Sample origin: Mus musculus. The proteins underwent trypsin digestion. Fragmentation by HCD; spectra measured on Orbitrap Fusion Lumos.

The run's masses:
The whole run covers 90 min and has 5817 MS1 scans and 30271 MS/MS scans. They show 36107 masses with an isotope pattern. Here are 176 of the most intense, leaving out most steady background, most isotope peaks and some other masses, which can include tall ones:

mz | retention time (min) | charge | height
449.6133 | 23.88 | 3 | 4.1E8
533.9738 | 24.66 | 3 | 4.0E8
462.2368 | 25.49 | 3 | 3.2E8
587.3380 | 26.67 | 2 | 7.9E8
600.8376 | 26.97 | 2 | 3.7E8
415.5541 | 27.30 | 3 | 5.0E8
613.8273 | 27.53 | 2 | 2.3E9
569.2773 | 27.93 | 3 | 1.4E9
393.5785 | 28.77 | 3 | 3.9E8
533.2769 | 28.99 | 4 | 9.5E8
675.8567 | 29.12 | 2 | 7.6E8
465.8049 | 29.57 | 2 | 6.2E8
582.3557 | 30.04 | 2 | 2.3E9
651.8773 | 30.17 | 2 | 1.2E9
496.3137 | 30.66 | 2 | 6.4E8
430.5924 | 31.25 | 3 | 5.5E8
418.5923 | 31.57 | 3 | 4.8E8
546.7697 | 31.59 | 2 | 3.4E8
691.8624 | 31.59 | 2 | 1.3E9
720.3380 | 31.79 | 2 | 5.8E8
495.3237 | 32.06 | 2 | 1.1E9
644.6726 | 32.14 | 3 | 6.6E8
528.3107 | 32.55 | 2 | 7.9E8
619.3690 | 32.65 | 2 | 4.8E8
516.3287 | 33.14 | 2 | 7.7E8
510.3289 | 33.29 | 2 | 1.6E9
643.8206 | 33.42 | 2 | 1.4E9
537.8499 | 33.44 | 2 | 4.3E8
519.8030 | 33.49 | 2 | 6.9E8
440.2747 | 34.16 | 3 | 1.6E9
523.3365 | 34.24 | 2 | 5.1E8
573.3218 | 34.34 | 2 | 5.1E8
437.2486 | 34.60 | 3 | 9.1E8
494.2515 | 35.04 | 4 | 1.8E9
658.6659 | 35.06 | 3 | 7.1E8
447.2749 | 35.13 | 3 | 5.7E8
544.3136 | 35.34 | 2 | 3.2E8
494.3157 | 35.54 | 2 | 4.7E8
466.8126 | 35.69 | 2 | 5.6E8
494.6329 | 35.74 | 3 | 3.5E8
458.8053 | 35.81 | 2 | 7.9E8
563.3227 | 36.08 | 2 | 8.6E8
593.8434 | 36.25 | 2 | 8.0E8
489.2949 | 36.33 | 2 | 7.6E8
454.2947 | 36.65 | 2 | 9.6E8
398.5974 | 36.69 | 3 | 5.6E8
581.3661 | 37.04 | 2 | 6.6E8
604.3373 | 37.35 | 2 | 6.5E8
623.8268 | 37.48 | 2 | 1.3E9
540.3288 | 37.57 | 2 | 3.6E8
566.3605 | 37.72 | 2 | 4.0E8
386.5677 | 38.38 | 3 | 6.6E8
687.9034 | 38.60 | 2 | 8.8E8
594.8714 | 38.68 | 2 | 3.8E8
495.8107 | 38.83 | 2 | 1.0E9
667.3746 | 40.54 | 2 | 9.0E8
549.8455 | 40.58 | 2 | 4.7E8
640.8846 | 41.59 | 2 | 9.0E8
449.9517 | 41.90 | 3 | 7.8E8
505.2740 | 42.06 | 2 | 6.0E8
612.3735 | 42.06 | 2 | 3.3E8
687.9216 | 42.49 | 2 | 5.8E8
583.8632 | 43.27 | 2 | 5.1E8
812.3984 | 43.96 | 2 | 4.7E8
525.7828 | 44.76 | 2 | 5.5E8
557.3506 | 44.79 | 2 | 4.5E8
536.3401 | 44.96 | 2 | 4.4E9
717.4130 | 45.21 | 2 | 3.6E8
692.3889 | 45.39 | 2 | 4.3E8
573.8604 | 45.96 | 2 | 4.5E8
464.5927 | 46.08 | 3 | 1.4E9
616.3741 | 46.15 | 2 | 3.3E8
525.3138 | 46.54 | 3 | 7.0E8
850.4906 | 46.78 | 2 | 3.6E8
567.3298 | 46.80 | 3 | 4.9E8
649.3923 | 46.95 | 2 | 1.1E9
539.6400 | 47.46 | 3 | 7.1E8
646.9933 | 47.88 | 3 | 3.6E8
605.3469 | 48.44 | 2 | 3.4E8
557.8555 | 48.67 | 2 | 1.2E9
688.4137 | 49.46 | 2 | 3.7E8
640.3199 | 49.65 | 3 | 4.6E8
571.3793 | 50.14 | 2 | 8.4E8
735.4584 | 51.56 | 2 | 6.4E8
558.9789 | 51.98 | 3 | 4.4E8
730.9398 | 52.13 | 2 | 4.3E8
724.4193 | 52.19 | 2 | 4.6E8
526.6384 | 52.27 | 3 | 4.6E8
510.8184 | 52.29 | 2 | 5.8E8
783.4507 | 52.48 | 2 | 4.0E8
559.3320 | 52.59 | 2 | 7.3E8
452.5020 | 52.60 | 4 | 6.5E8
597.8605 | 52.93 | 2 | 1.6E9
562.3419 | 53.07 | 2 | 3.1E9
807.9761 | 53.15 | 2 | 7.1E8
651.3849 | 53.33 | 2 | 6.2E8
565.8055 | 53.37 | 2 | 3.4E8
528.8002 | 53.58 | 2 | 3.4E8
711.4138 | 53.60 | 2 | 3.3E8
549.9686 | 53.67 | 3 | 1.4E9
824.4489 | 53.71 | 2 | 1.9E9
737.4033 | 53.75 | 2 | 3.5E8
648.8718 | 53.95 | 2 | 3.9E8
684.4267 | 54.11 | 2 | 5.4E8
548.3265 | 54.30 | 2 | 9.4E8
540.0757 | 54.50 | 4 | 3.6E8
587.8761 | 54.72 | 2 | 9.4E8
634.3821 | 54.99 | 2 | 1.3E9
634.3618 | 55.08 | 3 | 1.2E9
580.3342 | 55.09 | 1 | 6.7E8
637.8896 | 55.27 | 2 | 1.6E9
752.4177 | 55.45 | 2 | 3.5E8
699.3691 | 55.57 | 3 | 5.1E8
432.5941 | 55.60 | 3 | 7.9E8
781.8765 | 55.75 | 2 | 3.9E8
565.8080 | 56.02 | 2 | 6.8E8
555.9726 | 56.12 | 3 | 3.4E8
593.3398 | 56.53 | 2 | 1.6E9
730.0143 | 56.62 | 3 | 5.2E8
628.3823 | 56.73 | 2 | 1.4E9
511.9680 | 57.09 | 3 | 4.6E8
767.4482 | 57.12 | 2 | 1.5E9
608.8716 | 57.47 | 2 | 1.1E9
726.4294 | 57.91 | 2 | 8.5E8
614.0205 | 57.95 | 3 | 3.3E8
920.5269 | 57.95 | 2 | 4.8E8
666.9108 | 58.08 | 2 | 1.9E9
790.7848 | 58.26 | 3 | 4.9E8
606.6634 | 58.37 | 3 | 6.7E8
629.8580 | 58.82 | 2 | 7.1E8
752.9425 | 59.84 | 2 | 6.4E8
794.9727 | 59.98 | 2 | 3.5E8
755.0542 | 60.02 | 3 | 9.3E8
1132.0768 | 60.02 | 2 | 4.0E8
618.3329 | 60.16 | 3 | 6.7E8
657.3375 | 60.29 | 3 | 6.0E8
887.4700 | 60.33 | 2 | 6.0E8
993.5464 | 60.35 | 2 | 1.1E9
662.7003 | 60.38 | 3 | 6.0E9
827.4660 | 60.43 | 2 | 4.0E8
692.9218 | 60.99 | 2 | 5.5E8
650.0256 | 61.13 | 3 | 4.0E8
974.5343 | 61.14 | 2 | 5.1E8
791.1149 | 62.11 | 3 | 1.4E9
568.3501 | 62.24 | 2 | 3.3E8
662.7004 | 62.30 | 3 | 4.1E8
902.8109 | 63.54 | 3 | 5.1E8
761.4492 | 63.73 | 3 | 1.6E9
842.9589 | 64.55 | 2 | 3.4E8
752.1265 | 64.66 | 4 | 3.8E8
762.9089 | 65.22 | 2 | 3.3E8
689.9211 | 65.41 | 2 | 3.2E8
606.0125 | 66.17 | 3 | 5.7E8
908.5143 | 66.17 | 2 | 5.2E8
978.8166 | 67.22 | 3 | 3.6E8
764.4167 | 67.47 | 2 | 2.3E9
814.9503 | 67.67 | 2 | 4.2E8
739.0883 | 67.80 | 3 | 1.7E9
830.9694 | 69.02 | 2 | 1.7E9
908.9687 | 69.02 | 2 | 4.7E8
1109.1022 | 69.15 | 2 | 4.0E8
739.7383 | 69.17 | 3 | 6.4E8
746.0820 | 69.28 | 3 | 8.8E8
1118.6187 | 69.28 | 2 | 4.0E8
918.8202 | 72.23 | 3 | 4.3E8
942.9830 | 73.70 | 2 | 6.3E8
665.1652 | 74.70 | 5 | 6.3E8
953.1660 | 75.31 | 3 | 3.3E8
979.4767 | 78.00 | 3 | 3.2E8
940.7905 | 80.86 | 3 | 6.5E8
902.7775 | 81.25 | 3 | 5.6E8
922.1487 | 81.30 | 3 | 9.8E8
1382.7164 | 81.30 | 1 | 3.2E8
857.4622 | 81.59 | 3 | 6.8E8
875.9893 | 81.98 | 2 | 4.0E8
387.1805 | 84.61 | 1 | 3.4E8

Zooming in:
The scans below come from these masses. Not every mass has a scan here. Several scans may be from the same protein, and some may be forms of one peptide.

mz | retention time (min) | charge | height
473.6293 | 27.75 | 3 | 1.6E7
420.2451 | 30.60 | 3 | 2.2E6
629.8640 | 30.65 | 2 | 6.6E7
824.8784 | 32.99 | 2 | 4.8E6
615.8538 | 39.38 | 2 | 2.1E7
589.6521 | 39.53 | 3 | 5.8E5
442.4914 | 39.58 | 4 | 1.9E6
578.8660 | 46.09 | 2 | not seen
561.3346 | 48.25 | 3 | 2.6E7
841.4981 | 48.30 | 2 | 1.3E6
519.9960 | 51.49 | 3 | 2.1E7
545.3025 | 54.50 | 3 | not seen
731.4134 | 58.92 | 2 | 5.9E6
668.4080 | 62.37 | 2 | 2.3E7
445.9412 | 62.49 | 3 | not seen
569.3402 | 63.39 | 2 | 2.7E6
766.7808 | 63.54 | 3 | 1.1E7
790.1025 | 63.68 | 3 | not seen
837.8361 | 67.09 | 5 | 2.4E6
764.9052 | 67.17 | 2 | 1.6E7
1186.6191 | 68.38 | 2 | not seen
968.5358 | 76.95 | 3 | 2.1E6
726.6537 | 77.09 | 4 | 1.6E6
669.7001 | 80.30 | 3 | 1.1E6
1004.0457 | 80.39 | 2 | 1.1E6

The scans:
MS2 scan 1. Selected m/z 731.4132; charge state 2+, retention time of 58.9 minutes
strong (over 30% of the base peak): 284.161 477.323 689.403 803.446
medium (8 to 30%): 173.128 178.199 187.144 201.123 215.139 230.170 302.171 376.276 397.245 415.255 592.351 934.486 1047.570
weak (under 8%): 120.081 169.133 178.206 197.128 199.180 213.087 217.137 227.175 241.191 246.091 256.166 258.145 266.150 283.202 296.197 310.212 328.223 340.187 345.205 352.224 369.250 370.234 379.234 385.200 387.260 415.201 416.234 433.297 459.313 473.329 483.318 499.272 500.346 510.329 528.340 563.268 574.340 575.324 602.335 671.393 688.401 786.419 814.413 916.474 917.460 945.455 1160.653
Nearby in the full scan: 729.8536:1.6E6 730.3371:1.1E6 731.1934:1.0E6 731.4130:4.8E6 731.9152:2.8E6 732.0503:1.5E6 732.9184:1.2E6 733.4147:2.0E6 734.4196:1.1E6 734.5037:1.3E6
Putative IDs:
1. SLTLLMNPDTK[+229.1629] | 99%
Source protein: Ceruloplasmin (Cp, Q61147)
Marked peaks:
173.128 → a2
187.144 → int(LT-CO)
197.128 → int(LT-H2O)
199.180 → int(LL-CO)
201.123 → b2
213.087 → int(PD)
215.139 → int(LT)
227.175 → int(LL)
230.170 → intact tag
246.091 → int(MN)
284.161 → b3-H2O
302.171 → b3
310.212 → int(LTL-H2O)
328.223 → int(LTL)
376.276 → y1
387.260 → a4
397.245 → b4-H2O
415.255 → b4
459.313 → y2-H2O
477.323 → y2
500.346 → a5
510.329 → b5-H2O
528.340 → b5
574.340 → y3-H2O
575.324 → y3-NH3
592.351 → y3
671.393 → y4-H2O
689.403 → y4
786.419 → y5-NH3
803.446 → y5
916.474 → y6-H2O
917.460 → y6-NH3
934.486 → y6
1047.570 → y7
1160.653 → y8

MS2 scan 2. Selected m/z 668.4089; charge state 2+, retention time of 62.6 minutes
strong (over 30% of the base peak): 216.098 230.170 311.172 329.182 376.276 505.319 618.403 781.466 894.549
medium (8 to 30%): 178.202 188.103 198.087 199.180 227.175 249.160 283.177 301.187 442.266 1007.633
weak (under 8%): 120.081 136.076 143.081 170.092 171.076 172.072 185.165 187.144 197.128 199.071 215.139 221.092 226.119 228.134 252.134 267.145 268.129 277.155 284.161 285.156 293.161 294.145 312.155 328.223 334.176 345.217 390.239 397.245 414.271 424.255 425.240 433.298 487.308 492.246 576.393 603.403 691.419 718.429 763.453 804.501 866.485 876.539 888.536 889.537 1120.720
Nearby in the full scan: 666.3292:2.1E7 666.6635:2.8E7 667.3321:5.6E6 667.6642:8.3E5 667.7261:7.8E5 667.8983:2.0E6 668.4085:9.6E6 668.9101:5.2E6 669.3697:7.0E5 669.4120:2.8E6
Putative IDs:
1. NTLIIYLEK[+229.1629] | 99%
Source protein: Complement C3 (C3, P01027)
Marked peaks:
136.076 → imm. Y
187.144 → int(TL-CO)
188.103 → a2
197.128 → int(TL-H2O)
198.087 → b2-H2O
199.071 → b2-NH3
199.180 → int(LI-CO)
215.139 → int(TL)
216.098 → b2
227.175 → int(LI)
230.170 → intact tag
249.160 → int(IY-CO)
277.155 → int(IY)
301.187 → a3
311.172 → b3-H2O
312.155 → b3-NH3
328.223 → int(TLI)
329.182 → b3
376.276 → y1
390.239 → int(IIY)
414.271 → a4
424.255 → b4-H2O
425.240 → b4-NH3
442.266 → b4
487.308 → y2-H2O
505.319 → y2
618.403 → y3
763.453 → y4-H2O
781.466 → y4
876.539 → y5-H2O
894.549 → y5
1007.633 → y6
1120.720 → y7

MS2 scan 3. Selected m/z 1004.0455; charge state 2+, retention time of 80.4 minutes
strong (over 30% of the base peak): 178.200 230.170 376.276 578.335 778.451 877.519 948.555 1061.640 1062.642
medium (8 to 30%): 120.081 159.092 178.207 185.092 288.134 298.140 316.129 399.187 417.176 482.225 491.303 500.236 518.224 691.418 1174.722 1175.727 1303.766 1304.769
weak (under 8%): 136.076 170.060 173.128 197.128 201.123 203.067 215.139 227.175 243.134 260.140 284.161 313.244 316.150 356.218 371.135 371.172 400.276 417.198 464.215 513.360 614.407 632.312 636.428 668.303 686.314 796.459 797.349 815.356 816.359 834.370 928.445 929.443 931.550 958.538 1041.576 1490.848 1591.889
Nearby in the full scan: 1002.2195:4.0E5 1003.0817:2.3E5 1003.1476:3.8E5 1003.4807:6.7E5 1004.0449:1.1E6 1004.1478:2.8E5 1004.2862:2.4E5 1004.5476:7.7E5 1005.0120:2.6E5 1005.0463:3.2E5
Putative IDs:
1. DSITTWEILAVSLSDK[+229.1629] | 99%
Source protein: Complement C3 (C3, P01027)
Marked peaks:
159.092 → imm. W
173.128 → int(SI-CO)
197.128 → int(IT-H2O)
201.123 → int(SI)
203.067 → b2
215.139 → int(IT)
227.175 → int(IL)
230.170 → intact tag
243.134 → int(EI)
260.140 → int(TW-CO)
288.134 → int(TW)
298.140 → b3-H2O
316.129 → int(WE)
316.150 → b3
356.218 → int(EIL)
376.276 → y1
399.187 → b4-H2O
417.176 → int(TWE)
417.198 → b4
491.303 → y2
500.236 → b5-H2O
518.224 → int(TTWE)
578.335 → y3
686.314 → b6-H2O
691.418 → y4
778.451 → y5
815.356 → b7-H2O
816.359 → b7-H2O M+1
877.519 → y6
928.445 → b8-H2O
929.443 → b8-H2O M+1
948.555 → y7
1061.640 → y8
1062.642 → y8 M+1
1174.722 → y9
1175.727 → y9 M+1
1303.766 → y10
1304.769 → y10 M+1

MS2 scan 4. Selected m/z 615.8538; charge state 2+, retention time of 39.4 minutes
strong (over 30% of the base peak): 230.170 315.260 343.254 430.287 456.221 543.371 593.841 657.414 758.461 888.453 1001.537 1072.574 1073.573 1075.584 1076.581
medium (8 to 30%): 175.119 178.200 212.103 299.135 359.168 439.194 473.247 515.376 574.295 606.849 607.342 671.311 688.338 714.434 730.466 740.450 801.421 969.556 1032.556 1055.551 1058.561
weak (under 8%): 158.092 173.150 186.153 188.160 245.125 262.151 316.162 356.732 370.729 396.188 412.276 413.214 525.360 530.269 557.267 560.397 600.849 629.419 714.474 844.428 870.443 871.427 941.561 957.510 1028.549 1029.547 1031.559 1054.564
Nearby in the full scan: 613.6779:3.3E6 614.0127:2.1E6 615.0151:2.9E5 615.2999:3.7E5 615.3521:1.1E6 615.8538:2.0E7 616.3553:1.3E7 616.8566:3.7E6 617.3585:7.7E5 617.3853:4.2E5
Putative IDs:
1. [+229.1629]-LSINTPNSR | 99%
Source protein: Complement C3 (C3, P01027)
Marked peaks:
158.092 → y1-NH3
175.119 → y1
212.103 → int(PN)
230.170 → intact tag
245.125 → y2-NH3
262.151 → y2
299.135 → int(PNS)
315.260 → a1
343.254 → b1
359.168 → y3-NH3
412.276 → b2-H2O
430.287 → b2
456.221 → y4-NH3
473.247 → y4
515.376 → a3
525.360 → b3-H2O
543.371 → b3
557.267 → y5-NH3
574.295 → y5
606.849 → p-H2O^2
607.342 → p-NH3^2
629.419 → a4
657.414 → b4
671.311 → y6-NH3
688.338 → y6
730.466 → a5
740.450 → b5-H2O
758.461 → b5
801.421 → y7
870.443 → y8-H2O
871.427 → y8-NH3
888.453 → y8
941.561 → a7
969.556 → b7

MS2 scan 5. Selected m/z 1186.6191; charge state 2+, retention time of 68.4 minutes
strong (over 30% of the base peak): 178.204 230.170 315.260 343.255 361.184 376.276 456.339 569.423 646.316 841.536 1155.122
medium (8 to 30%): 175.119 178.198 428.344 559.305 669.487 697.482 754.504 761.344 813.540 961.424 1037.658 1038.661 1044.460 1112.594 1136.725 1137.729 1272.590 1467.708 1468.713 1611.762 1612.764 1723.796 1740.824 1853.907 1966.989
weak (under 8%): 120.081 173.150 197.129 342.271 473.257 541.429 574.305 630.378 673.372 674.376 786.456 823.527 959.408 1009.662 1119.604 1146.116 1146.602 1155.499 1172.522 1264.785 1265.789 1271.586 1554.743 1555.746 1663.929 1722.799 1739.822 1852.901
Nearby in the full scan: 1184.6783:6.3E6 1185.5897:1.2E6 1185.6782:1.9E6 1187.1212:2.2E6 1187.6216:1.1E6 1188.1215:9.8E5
Putative IDs:
1. [+229.1629]-IILQGSPVVQM[+15.9949]AEDAVDGER | 99%
Source protein: Complement C3 (C3, P01027)
Marked peaks:
175.119 → y1
197.129 → int(PV)
230.170 → intact tag
315.260 → a1
343.255 → b1
361.184 → y3
428.344 → a2
456.339 → b2
541.429 → a3
569.423 → b3
646.316 → y6
669.487 → a4
697.482 → b4
754.504 → b5
761.344 → y7
813.540 → a6
823.527 → b6-H2O
841.536 → b6
961.424 → y9
1009.662 → a8
1037.658 → b8
1038.661 → b8 M+1
1044.460 → y10-CH4SO
1136.725 → b9
1137.729 → b9 M+1
1172.522 → y11-CH4SO
1264.785 → b10
1265.789 → b10 M+1
1271.586 → y12-CH4SO
1272.590 → y12-CH4SO M+1
1467.708 → y14-CH4SO
1468.713 → y14-CH4SO M+1
1554.743 → y15-CH4SO
1555.746 → y15-CH4SO M+1
1611.762 → y16-CH4SO
1739.822 → y17-CH4SO
1852.901 → y18-CH4SO

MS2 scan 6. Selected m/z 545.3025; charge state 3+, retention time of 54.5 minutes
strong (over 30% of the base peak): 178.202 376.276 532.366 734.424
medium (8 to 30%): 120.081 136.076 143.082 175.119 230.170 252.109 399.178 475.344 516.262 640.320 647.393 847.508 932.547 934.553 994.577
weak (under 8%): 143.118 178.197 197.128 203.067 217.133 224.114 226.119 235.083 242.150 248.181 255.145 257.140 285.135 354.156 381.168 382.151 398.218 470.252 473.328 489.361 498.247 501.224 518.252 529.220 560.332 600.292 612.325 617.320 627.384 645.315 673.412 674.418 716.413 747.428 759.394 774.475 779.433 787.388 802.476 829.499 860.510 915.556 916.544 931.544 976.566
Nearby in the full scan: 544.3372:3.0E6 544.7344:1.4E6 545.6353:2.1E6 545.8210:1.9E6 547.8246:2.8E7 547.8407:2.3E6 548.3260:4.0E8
Putative IDs:
1. AAVFNHFISDGVK[+229.1629] | 99%
Source protein: Complement C3 (C3, P01027)
Marked peaks:
120.081 → imm. F
143.082 → b2
203.067 → int(SD)
224.114 → int(NH-CO)
230.170 → intact tag
242.150 → b3
252.109 → int(NH)
257.140 → int(HF-CO)
285.135 → int(HF)
376.276 → y1
398.218 → int(HFI)
399.178 → int(FNH)
475.344 → y2
498.247 → int(VFNH)
532.366 → y3
612.325 → a6
640.320 → b6
647.393 → y4
716.413 → y5-H2O
734.424 → y5
759.394 → a7
787.388 → b7
829.499 → y6-H2O
847.508 → y6
976.566 → y7-H2O
994.577 → y7

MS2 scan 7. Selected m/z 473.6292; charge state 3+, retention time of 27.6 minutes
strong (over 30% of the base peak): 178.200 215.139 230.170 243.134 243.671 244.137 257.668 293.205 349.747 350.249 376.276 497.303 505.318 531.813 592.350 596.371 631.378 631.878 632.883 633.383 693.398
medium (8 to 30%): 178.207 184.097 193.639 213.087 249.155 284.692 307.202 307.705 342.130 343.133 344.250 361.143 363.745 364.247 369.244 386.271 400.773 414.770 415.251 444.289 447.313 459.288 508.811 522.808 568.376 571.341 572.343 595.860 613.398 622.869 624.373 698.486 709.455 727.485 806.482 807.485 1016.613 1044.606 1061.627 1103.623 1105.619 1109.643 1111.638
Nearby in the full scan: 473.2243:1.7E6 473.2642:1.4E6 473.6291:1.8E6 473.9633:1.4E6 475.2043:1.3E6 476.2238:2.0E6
Putative IDs:
1. [+229.1629]-RQVLTSEK[+229.1629] | 99%
Source protein: Complement C3 (C3, P01027)
Marked peaks:
193.639 → b1^2
230.170 → intact tag
249.155 → b2-NH3^2
257.668 → b2^2
307.202 → b3^2
363.745 → b4^2
376.276 → y1
386.271 → b1
497.303 → b2-NH3
505.318 → y2
592.350 → y3
596.371 → b3-NH3
613.398 → b3
693.398 → y4
709.455 → b4-NH3
806.482 → y5

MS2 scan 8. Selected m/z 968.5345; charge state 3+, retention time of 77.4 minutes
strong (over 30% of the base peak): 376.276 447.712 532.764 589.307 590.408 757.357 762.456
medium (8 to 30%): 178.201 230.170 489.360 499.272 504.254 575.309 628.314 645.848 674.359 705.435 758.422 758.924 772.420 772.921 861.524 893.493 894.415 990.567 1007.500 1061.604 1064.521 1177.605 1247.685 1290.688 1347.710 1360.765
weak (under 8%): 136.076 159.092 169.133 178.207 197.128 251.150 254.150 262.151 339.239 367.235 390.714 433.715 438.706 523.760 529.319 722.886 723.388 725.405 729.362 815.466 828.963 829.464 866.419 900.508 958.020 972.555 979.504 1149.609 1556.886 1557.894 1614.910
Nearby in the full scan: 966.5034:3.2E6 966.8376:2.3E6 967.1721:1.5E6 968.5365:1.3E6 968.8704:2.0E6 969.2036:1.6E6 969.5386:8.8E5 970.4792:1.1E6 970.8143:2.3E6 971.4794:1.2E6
Putative IDs:
1. [+229.1629]-GPDEEHLGILGPVIWAEVGDTIK[+229.1629] | 99%
Source protein: Ceruloplasmin (Cp, Q61147)
Marked peaks:
159.092 → imm. W
169.133 → int(PV-CO)
197.128 → int(PV)
230.170 → intact tag
251.150 → int(HL)
254.150 → int(GPV)
367.235 → int(LGPV)
376.276 → y1
438.706 → b6-H2O^2
447.712 → b6^2
489.360 → y2
499.272 → b3
504.254 → b7^2
523.760 → b8-H2O^2
532.764 → b8^2
589.307 → b9^2
590.408 → y3
628.314 → b4
645.848 → b10^2
674.359 → b11^2
705.435 → y4
722.886 → b12^2
723.388 → b12^2 M+1
729.362 → a5
757.357 → b5
762.456 → y5
772.420 → b13^2
772.921 → b13^2 M+1
828.963 → b14^2
829.464 → b14^2 M+1
861.524 → y6
866.419 → a6
894.415 → b6
972.555 → y7-H2O
979.504 → a7
990.567 → y7
1007.500 → b7
1061.604 → y8
1064.521 → b8
1149.609 → a9
1177.605 → b9
1247.685 → y9
1290.688 → b10
1347.710 → b11
1360.765 → y10
1556.886 → y12
1557.894 → y12 M+1

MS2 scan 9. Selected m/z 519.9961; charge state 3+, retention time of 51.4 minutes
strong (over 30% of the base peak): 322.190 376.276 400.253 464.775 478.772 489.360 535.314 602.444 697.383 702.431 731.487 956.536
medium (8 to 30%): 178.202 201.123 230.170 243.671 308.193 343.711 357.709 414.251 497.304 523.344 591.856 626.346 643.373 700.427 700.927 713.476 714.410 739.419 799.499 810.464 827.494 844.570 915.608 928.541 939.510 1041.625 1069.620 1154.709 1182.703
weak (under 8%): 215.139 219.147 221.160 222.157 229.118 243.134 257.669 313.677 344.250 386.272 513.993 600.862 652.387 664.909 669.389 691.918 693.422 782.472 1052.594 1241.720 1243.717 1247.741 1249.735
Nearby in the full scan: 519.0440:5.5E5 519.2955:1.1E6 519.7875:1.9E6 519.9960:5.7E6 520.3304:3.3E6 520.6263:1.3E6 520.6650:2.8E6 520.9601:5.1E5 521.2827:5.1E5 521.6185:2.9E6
Putative IDs:
1. [+229.1629]-RQEALELIK[+229.1629] | 99%
Source protein: Complement C3 (C3, P01027)
Marked peaks:
215.139 → int(LE-CO)
230.170 → intact tag
243.134 → int(LE)
257.669 → b2^2
313.677 → b3-NH3^2
322.190 → b3^2
357.709 → b4^2
376.276 → y1
386.272 → b1
414.251 → b5^2
478.772 → b6^2
489.360 → y2
497.304 → b2-NH3
513.993 → p-H2O^3
535.314 → b7^2
591.856 → b8^2
602.444 → y3
626.346 → b3-NH3
643.373 → b3
697.383 → b4-NH3
713.476 → y4-H2O
714.410 → b4
731.487 → y4
799.499 → a5
810.464 → b5-NH3
827.494 → b5
844.570 → y5
915.608 → y6
928.541 → a6
939.510 → b6-NH3
956.536 → b6
1041.625 → a7
1052.594 → b7-NH3
1069.620 → b7
1154.709 → y8-H2O
1182.703 → b8

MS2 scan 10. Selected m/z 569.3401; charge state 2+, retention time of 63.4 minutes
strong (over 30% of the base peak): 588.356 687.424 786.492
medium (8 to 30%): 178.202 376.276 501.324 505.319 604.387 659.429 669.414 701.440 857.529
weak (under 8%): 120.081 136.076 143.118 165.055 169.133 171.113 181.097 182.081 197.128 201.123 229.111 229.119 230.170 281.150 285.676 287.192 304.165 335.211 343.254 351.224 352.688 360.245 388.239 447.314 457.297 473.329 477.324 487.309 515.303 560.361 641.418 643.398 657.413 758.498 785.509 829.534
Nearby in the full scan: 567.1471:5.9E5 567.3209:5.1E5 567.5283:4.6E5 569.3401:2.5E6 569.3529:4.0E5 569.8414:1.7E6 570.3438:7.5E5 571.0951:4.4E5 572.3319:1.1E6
Putative IDs:
1. [+229.1629]-GTLSVVAVY | 99%
Source protein: Complement C3 (C3, P01027)
Marked peaks:
136.076 → imm. Y
143.118 → int(VA-CO)
171.113 → int(VA)
182.081 → y1
201.123 → int(LS)
230.170 → intact tag
281.150 → y2
287.192 → b1
360.245 → a2
388.239 → b2
473.329 → a3
501.324 → b3
560.361 → a4
588.356 → b4
659.429 → a5
669.414 → b5-H2O
687.424 → b5
758.498 → a6
786.492 → b6
829.534 → a7
857.529 → b7

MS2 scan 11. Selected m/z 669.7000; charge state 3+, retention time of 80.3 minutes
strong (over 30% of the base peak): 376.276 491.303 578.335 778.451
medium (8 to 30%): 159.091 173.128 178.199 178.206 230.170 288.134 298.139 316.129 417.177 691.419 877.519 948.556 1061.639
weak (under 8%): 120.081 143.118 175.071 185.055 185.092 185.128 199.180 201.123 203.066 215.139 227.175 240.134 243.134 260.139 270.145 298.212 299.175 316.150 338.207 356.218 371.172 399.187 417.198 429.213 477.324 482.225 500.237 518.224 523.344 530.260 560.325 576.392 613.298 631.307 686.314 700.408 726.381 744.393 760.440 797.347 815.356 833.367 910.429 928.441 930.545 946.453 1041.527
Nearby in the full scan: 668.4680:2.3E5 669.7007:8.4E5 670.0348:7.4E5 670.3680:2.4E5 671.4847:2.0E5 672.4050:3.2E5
Same neutral mass as scan 3, at another charge and at about the same time. Shared peaks include scan 3's y1, y2, y3, y4, y5, y6, y7 and y8.
Putative IDs:
1. DSITTWEILAVSLSDK[+229.1629] | 99%
Source protein: Complement C3 (C3, P01027)
Marked peaks:
159.091 → imm. W
173.128 → int(SI-CO)
175.071 → a2
185.055 → b2-H2O
185.128 → int(LA)
199.180 → int(IL-CO)
201.123 → int(SI)
203.066 → b2
215.139 → int(IT)
227.175 → int(IL)
230.170 → intact tag
243.134 → int(EI)
260.139 → int(TW-CO)
288.134 → int(TW)
298.139 → b3-H2O
298.212 → int(ILA)
316.129 → int(WE)
316.150 → b3
338.207 → int(EIL-H2O)
356.218 → int(EIL)
376.276 → y1
399.187 → b4-H2O
417.177 → int(TWE)
417.198 → b4
429.213 → int(WEI)
491.303 → y2
500.237 → b5-H2O
518.224 → int(TTWE)
530.260 → int(TWEI)
560.325 → y3-H2O
578.335 → y3
686.314 → b6-H2O
691.419 → y4
760.440 → y5-H2O
778.451 → y5
815.356 → b7-H2O
833.367 → b7
877.519 → y6
928.441 → b8-H2O
930.545 → y7-H2O
946.453 → b8
948.556 → y7
1041.527 → b9-H2O
1061.639 → y8

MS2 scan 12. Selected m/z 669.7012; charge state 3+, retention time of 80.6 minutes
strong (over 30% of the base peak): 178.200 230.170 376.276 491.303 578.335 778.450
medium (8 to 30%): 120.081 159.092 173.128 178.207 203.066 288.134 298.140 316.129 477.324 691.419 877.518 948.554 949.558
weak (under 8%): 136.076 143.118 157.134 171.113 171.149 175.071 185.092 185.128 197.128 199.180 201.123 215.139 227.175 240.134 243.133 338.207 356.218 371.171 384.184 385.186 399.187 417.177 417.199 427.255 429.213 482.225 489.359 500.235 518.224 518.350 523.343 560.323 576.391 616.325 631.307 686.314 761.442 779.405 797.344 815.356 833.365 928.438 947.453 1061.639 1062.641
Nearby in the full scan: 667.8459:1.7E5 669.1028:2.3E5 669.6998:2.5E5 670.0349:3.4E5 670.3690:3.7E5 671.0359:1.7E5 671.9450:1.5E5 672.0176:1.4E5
The same precursor as scan 11 and at about the same time. The peaks in common include scan 11's y1, y2, y3, y4, y5, y6, y7 and y8.
Putative IDs:
1. DSITTWEILAVSLSDK[+229.1629] | 99%
Source protein: Complement C3 (C3, P01027)
Marked peaks:
143.118 → int(AV-CO)
157.134 → int(LA-CO)
159.092 → imm. W
171.113 → int(AV)
173.128 → int(SI-CO)
175.071 → a2
185.128 → int(LA)
197.128 → int(IT-H2O)
199.180 → int(IL-CO)
201.123 → int(SI)
203.066 → b2
215.139 → int(IT)
227.175 → int(IL)
230.170 → intact tag
243.133 → int(EI)
288.134 → int(TW)
298.140 → b3-H2O
316.129 → int(WE)
338.207 → int(EIL-H2O)
356.218 → int(EIL)
376.276 → y1
399.187 → b4-H2O
417.177 → int(TWE)
417.199 → b4
427.255 → int(EILA)
429.213 → int(WEI)
491.303 → y2
500.235 → b5-H2O
518.224 → int(TTWE)
560.323 → y3-H2O
578.335 → y3
686.314 → b6-H2O
691.419 → y4
778.450 → y5
815.356 → b7-H2O
833.365 → b7
877.518 → y6
928.438 → b8-H2O
948.554 → y7
949.558 → y7 M+1
1061.639 → y8
1062.641 → y8 M+1

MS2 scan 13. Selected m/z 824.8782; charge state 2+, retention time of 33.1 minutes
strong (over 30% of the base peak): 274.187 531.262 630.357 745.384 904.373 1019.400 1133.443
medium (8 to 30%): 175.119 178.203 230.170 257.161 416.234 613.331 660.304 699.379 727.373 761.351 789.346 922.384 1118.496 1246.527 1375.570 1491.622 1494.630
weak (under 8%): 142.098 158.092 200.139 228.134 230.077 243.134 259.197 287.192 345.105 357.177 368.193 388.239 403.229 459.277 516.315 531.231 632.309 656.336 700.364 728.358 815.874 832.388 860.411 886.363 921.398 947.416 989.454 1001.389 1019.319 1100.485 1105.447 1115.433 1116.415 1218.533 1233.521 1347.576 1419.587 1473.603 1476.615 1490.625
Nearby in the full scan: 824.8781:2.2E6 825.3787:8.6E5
Putative IDs:
1. [+229.1629]-GEDEEDN[+0.9840]NLEVR | 99%
Source protein: Dolichyl-diphosphooligosaccharide--protein glycosyltransferase subunit 1 (Rpn1, Q91YQ5)
Marked peaks:
158.092 → y1-NH3
175.119 → y1
200.139 → int(NL-CO)
228.134 → int(NL)
230.077 → int(N[+0.9840]N)
230.170 → intact tag
243.134 → int(LE)
257.161 → y2-NH3
259.197 → a1
274.187 → y2
287.192 → b1
345.105 → int(DN[+0.9840]N)
357.177 → int(NLE)
388.239 → a2
403.229 → y3
416.234 → b2
516.315 → y4
531.262 → b3
613.331 → y5-NH3
630.357 → y5
632.309 → a4
660.304 → b4
727.373 → y6-H2O
728.358 → y6-NH3
745.384 → y6
761.351 → a5
789.346 → b5
815.874 → p-H2O^2
860.411 → y7
886.363 → b6-H2O
904.373 → b6
989.454 → y8
1001.389 → b7-H2O
1019.400 → b7
1100.485 → y9-H2O
1105.447 → a8
1115.433 → b8-H2O
1116.415 → b8-NH3
1118.496 → y9
1133.443 → b8
1218.533 → a9
1233.521 → y10
1246.527 → b9
1347.576 → a10
1375.570 → b10

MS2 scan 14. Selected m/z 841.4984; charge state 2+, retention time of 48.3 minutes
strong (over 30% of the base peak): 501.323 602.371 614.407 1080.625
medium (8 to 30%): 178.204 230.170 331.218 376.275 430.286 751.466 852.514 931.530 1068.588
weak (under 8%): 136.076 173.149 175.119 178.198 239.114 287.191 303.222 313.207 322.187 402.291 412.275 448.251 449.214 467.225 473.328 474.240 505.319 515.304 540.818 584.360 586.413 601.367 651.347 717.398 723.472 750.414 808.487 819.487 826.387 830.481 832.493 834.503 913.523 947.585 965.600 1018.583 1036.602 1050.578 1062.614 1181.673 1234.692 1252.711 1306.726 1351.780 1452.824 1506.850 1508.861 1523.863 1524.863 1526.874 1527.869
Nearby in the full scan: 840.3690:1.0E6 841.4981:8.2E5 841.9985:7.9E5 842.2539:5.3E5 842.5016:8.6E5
Putative IDs:
1. [+229.1629]-TVAIHTLDPEK[+229.1629] | 99%
Source protein: Complement C3 (C3, P01027)
Marked peaks:
230.170 → intact tag
239.114 → int(HT)
303.222 → a1
322.187 → int(AIH)
331.218 → b1
376.275 → y1
402.291 → a2
412.275 → b2-H2O
430.286 → b2
467.225 → int(HTLD)
473.328 → a3
501.323 → b3
505.319 → y2
540.818 → b8^2
584.360 → y3-H2O
586.413 → a4
602.371 → y3
614.407 → b4
717.398 → y4
723.472 → a5
751.466 → b5
830.481 → y5
832.493 → p-H2O^2
834.503 → b6-H2O
852.514 → b6
913.523 → y6-H2O
931.530 → y6
947.585 → b7-H2O
965.600 → b7
1050.578 → y7-H2O
1062.614 → b8-H2O
1068.588 → y7
1080.625 → b8
1181.673 → y8
1234.692 → y9-H2O
1252.711 → y9
1306.726 → b10
1351.780 → y10

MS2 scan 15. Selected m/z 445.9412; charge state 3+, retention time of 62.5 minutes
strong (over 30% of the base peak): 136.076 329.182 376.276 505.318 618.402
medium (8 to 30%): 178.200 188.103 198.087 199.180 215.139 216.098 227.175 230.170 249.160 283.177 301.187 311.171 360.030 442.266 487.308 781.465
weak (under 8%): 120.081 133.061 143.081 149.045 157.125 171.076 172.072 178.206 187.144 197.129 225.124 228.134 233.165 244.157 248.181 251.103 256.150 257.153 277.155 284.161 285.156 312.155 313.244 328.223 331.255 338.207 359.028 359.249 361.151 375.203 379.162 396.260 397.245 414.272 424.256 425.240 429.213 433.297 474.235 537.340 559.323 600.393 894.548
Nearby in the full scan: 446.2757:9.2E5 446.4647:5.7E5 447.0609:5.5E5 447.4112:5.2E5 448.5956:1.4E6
Same neutral mass as scan 2, at another charge and at about the same time. The peaks in common include that scan's b2, b3, b4, y1, y2, y3, y4 and y5.
Putative IDs:
1. NTLIIYLEK[+229.1629] | 99%
Source protein: Complement C3 (C3, P01027)
Marked peaks:
136.076 → imm. Y
187.144 → int(TL-CO)
188.103 → a2
197.129 → int(TL-H2O)
198.087 → b2-H2O
199.180 → int(LI-CO)
215.139 → int(TL)
216.098 → b2
227.175 → int(LI)
230.170 → intact tag
244.157 → y2-H2O^2
249.160 → int(IY-CO)
277.155 → int(IY)
301.187 → a3
311.171 → b3-H2O
312.155 → b3-NH3
328.223 → int(TLI)
329.182 → b3
359.249 → y1-NH3
376.276 → y1
414.272 → a4
424.256 → b4-H2O
425.240 → b4-NH3
442.266 → b4
487.308 → y2-H2O
505.318 → y2
537.340 → b5-H2O
600.393 → y3-H2O
618.402 → y3
781.465 → y4
894.548 → y5

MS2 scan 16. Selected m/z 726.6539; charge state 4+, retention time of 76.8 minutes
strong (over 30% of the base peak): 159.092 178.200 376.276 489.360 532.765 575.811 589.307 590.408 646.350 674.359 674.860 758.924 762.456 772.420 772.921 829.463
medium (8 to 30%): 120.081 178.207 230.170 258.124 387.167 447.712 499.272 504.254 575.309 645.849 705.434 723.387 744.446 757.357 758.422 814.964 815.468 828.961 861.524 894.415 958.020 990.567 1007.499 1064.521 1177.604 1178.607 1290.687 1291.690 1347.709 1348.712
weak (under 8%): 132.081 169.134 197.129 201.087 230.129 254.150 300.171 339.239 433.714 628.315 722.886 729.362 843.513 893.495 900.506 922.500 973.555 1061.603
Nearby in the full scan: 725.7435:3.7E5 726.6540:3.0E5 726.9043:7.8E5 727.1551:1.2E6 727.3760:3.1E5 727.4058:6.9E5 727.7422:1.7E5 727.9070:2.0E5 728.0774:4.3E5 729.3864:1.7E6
Same neutral mass as scan 8, at another charge. Shared peaks include that scan's y1, y2, y3, y4, y5, y6, y7 and y8.
Putative IDs:
1. [+229.1629]-GPDEEHLGILGPVIWAEVGDTIK[+229.1629] | 99%
Source protein: Ceruloplasmin (Cp, Q61147)
Marked peaks:
159.092 → imm. W
169.134 → int(PV-CO)
197.129 → int(PV)
201.087 → int(AE)
230.129 → int(WA-CO)
230.170 → intact tag
254.150 → int(GPV)
258.124 → int(WA)
300.171 → int(IW)
376.276 → y1
387.167 → int(WAE)
447.712 → b6^2
489.360 → y2
499.272 → b3
504.254 → b7^2
532.765 → b8^2
589.307 → b9^2
590.408 → y3
628.315 → b4
645.849 → b10^2
646.350 → b10^2 M+1
674.359 → b11^2
674.860 → b11^2 M+1
705.434 → y4
722.886 → b12^2
729.362 → a5
744.446 → y5-H2O
757.357 → b5
762.456 → y5
772.420 → b13^2
828.961 → b14^2
843.513 → y6-H2O
861.524 → y6
894.415 → b6
990.567 → y7
1007.499 → b7
1061.603 → y8
1064.521 → b8
1177.604 → b9
1178.607 → b9 M+1
1290.687 → b10
1291.690 → b10 M+1
1347.709 → b11
1348.712 → b11 M+1

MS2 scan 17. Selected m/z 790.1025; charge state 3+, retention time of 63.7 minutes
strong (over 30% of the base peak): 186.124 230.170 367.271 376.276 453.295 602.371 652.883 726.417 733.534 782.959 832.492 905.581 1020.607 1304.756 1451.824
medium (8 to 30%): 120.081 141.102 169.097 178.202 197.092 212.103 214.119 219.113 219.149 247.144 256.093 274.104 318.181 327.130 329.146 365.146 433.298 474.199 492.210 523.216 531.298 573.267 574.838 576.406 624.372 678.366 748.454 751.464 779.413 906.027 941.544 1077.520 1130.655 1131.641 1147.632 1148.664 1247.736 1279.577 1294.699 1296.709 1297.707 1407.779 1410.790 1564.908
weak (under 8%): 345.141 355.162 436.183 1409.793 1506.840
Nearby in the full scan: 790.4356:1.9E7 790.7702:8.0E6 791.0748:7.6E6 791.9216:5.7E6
Putative IDs:
1. NVDGTAFVIFGVQDGDK[+229.1629]K[+229.1629] | 99%
Source protein: Complement C3 (C3, P01027)
Marked peaks:
120.081 → imm. F
186.124 → a2
197.092 → b2-NH3
214.119 → b2
219.113 → int(AF)
219.149 → int(FV-CO)
230.170 → intact tag
247.144 → int(FV)
256.093 → int(DGT-H2O)
274.104 → int(DGT)
318.181 → int(AFV)
329.146 → b3
345.141 → int(DGTA)
367.271 → y2^2
376.276 → y1
453.295 → y4^2
574.838 → y6^2
624.372 → y7^2
652.883 → y8^2
726.417 → y9^2
733.534 → y2
782.959 → y10^2
832.492 → y11^2
905.581 → y4
906.027 → y12^2
941.544 → y13^2
1020.607 → y5
1130.655 → y6-H2O
1131.641 → y6-NH3
1148.664 → y6
1247.736 → y7
1304.756 → y8
1451.824 → y9
1564.908 → y10

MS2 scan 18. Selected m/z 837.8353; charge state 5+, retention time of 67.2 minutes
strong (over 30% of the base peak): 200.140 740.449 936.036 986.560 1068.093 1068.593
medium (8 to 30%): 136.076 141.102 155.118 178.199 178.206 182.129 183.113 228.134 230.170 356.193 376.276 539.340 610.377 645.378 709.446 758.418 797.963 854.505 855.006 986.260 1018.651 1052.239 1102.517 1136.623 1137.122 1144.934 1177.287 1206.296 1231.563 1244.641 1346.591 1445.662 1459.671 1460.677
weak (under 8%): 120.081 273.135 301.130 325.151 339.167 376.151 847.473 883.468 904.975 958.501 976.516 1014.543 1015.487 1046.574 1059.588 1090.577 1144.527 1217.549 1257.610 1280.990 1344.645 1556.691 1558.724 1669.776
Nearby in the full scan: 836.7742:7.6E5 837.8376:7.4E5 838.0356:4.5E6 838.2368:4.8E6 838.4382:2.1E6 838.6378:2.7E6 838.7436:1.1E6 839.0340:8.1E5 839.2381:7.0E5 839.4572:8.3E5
Putative IDs:
1. NIQVDSPYDISRAPDELHYTYLDTFGRPVIVAYK[+229.1629] | 90%
Source protein: Dolichyl-diphosphooligosaccharide--protein glycosyltransferase subunit 1 (Rpn1, Q91YQ5)
Marked peaks:
120.081 → imm. F
136.076 → imm. Y
200.140 → a2
228.134 → b2
230.170 → intact tag
273.135 → int(HY-CO)
301.130 → int(HY)
339.167 → b3-NH3
356.193 → b3
376.151 → int(PYD)
376.276 → y1
539.340 → y2
610.377 → y3
709.446 → y4
740.449 → y11^2
797.963 → y12^2
854.505 → y13^2
855.006 → y13^2 M+1
936.036 → y14^2
986.560 → y15^2
1018.651 → y7
1059.588 → y16-NH3^2
1068.093 → y16^2
1068.593 → y16^2 M+1
1136.623 → y17^2
1137.122 → y17^2 M+1
1344.645 → b23-H2O^2

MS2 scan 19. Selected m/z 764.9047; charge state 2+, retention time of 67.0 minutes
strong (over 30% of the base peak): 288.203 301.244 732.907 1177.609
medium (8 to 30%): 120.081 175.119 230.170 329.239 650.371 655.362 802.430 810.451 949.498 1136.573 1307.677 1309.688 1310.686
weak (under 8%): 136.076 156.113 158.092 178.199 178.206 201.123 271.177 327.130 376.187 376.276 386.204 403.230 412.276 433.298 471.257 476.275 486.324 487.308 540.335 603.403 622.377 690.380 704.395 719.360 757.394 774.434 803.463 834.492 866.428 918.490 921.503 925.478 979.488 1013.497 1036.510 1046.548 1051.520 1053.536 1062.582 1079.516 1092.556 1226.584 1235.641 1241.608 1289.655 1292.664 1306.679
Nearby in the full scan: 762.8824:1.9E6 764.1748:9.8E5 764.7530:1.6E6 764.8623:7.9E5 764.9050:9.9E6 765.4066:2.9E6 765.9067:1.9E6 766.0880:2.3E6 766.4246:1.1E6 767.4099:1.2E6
Putative IDs:
1. [+229.1629]-VM[+15.9949]QDFFIDLR | 99%
Source protein: Complement C3 (C3, P01027)
Marked peaks:
120.081 → imm. F
158.092 → y1-NH3
175.119 → y1
230.170 → intact tag
271.177 → y2-NH3
288.203 → y2
301.244 → a1
329.239 → b1
376.187 → int(FID)
386.204 → y3-NH3
403.230 → y3
412.276 → b2-CH4SO
476.275 → b2
540.335 → b3-CH4SO
655.362 → b4-CH4SO
719.360 → b4
732.907 → p-CH4SO^2
802.430 → b5-CH4SO
810.451 → y6
866.428 → b5
925.478 → y7
949.498 → b6-CH4SO
1013.497 → b6
1036.510 → y8-NH3
1053.536 → y8
1062.582 → b7-CH4SO
1136.573 → y9-CH4SO
1177.609 → b8-CH4SO
1241.608 → b8

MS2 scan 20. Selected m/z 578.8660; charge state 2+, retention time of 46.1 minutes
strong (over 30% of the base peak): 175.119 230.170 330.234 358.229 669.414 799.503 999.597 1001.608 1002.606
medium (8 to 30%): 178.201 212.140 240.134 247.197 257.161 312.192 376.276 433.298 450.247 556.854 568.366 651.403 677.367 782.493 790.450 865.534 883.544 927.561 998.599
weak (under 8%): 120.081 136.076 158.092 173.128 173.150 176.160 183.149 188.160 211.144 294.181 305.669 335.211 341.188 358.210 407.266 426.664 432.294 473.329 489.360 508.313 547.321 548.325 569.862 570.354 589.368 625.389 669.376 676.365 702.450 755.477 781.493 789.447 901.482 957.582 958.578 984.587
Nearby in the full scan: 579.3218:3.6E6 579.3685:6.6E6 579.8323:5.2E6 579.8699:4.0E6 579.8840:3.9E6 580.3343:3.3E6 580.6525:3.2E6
Putative IDs:
1. [+229.1629]-QPLTITVR | 99%
Source protein: Complement C3 (C3, P01027)
Marked peaks:
158.092 → y1-NH3
175.119 → y1
183.149 → int(PL-CO)
211.144 → int(PL)
230.170 → intact tag
257.161 → y2-NH3
294.181 → int(PLT-H2O)
312.192 → int(PLT)
330.234 → a1
358.210 → y3-NH3
358.229 → b1
568.366 → b3
569.862 → p-H2O^2
570.354 → p-NH3^2
589.368 → y5
625.389 → int(PLTITV)
651.403 → b4-H2O
669.414 → b4
702.450 → y6
781.493 → y7-H2O
782.493 → b5
799.503 → y7
865.534 → b6-H2O
883.544 → b6

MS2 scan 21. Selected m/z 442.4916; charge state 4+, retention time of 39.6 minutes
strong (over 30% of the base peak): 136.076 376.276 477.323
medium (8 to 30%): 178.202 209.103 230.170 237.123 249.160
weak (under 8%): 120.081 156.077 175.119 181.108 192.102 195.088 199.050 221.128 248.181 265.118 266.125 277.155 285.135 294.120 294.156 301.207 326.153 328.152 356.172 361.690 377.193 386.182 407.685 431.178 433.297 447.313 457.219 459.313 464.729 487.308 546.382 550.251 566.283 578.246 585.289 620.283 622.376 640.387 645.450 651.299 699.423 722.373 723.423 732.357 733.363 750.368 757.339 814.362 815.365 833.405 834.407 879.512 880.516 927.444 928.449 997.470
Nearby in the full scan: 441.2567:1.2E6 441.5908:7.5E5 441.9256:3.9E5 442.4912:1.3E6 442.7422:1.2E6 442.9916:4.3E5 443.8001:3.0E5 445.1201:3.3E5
Putative IDs:
1. IYTFHAHGVTYTK[+229.1629] | 99%
Source protein: Ceruloplasmin (Cp, Q61147)
Marked peaks:
120.081 → imm. F
136.076 → imm. Y
181.108 → int(HA-CO)
195.088 → int(HG)
209.103 → int(HA)
230.170 → intact tag
237.123 → int(YT-CO)
249.160 → a2
265.118 → int(YT)
266.125 → int(AHG)
277.155 → b2
285.135 → int(FH)
294.156 → int(HGV)
356.172 → int(FHA)
376.276 → y1
386.182 → int(TFH)
457.219 → int(TFHA)
459.313 → y2-H2O
477.323 → y2
622.376 → y3-H2O
640.387 → y3
723.423 → y4-H2O
733.363 → b6
879.512 → y6-H2O
880.516 → y6-H2O M+1
927.444 → b8
928.449 → b8 M+1

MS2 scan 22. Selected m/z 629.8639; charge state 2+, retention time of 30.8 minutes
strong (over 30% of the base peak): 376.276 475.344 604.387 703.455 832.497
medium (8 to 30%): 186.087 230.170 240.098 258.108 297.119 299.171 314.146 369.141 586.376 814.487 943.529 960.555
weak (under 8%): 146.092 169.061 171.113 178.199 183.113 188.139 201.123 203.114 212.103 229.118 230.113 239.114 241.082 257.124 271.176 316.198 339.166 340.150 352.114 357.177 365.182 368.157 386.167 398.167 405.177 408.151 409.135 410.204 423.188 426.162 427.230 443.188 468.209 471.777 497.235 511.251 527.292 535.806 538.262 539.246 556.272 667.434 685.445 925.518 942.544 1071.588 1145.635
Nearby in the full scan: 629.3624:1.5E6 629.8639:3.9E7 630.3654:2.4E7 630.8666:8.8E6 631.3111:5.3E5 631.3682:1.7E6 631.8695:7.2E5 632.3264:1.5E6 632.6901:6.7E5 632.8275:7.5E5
Putative IDs:
1. IGQQEVEVK[+229.1629] | 99%
Source protein: Complement C3 (C3, P01027)
Marked peaks:
171.113 → b2
186.087 → int(GQ)
201.123 → int(EV-CO)
229.118 → int(EV)
230.113 → int(QE-CO)
230.170 → intact tag
240.098 → int(QE-H2O)
257.124 → int(QQ)
258.108 → int(QE)
271.176 → a3
299.171 → b3
314.146 → int(GQQ)
339.166 → int(QEV-H2O)
357.177 → int(QEV)
368.157 → int(QQE-H2O)
376.276 → y1
386.167 → int(QQE)
410.204 → b4-NH3
427.230 → b4
443.188 → int(GQQE)
471.777 → y6-H2O^2
475.344 → y2
535.806 → y7-H2O^2
538.262 → b5-H2O
539.246 → b5-NH3
556.272 → b5
586.376 → y3-H2O
604.387 → y3
685.445 → y4-H2O
703.455 → y4
814.487 → y5-H2O
832.497 → y5
942.544 → y6-H2O
943.529 → y6-NH3
960.555 → y6
1071.588 → y7-NH3
1145.635 → y8

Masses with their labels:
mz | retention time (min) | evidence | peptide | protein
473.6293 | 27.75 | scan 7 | [+229.1629]-RQVLTSEK[+229.1629] | C3
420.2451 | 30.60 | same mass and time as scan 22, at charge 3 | IGQQEVEVK[+229.1629] | C3
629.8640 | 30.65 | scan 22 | IGQQEVEVK[+229.1629] | C3
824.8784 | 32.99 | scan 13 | [+229.1629]-GEDEEDN[+0.9840]NLEVR | Rpn1
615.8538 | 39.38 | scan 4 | [+229.1629]-LSINTPNSR | C3
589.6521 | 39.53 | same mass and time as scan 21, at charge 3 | IYTFHAHGVTYTK[+229.1629] | Cp
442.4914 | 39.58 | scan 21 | IYTFHAHGVTYTK[+229.1629] | Cp
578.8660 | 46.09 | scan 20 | [+229.1629]-QPLTITVR | C3
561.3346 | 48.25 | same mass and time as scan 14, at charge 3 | [+229.1629]-TVAIHTLDPEK[+229.1629] | C3
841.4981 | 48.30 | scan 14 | [+229.1629]-TVAIHTLDPEK[+229.1629] | C3
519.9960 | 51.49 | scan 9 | [+229.1629]-RQEALELIK[+229.1629] | C3
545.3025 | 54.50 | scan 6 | AAVFNHFISDGVK[+229.1629] | C3
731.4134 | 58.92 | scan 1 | SLTLLMNPDTK[+229.1629] | Cp
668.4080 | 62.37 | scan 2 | NTLIIYLEK[+229.1629] | C3
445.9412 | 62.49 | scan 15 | NTLIIYLEK[+229.1629] | C3
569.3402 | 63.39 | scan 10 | [+229.1629]-GTLSVVAVY | C3
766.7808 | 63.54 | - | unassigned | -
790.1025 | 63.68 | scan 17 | NVDGTAFVIFGVQDGDK[+229.1629]K[+229.1629] | C3
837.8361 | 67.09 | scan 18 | NIQVDSPYDISRAPDELHYTYLDTFGRPVIVAYK[+229.1629] | Rpn1
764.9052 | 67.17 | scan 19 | [+229.1629]-VM[+15.9949]QDFFIDLR | C3
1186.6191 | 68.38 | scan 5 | [+229.1629]-IILQGSPVVQM[+15.9949]AEDAVDGER | C3
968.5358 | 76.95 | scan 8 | [+229.1629]-GPDEEHLGILGPVIWAEVGDTIK[+229.1629] | Cp
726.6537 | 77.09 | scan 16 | [+229.1629]-GPDEEHLGILGPVIWAEVGDTIK[+229.1629] | Cp
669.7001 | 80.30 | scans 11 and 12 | DSITTWEILAVSLSDK[+229.1629] | C3
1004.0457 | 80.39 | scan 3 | DSITTWEILAVSLSDK[+229.1629] | C3

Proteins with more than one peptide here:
- Scans 1, 8, 16 and 21: 3 peptides of Ceruloplasmin (Cp, Q61147). These scans cover residues 116-128, 439-461 and 677-687 of its 1061 residues.
- Scans 2, 3, 4, 5, 6, 7, 9, 10, 11, 12, 14, 15, 17, 19, 20 and 22: 13 peptides of Complement C3 (C3, P01027). These scans cover residues 67-74, 265-282, 409-425, 797-812, 825-834, 905-926, 941-951, 980-999, 1042-1050, 1340-1348 and 1442-1450 of its 1663 residues.
- Scans 13 and 18: 2 peptides of Dolichyl-diphosphooligosaccharide--protein glycosyltransferase subunit 1 (Rpn1, Q91YQ5). These scans cover residues 91-102 and 381-414 of its 608 residues.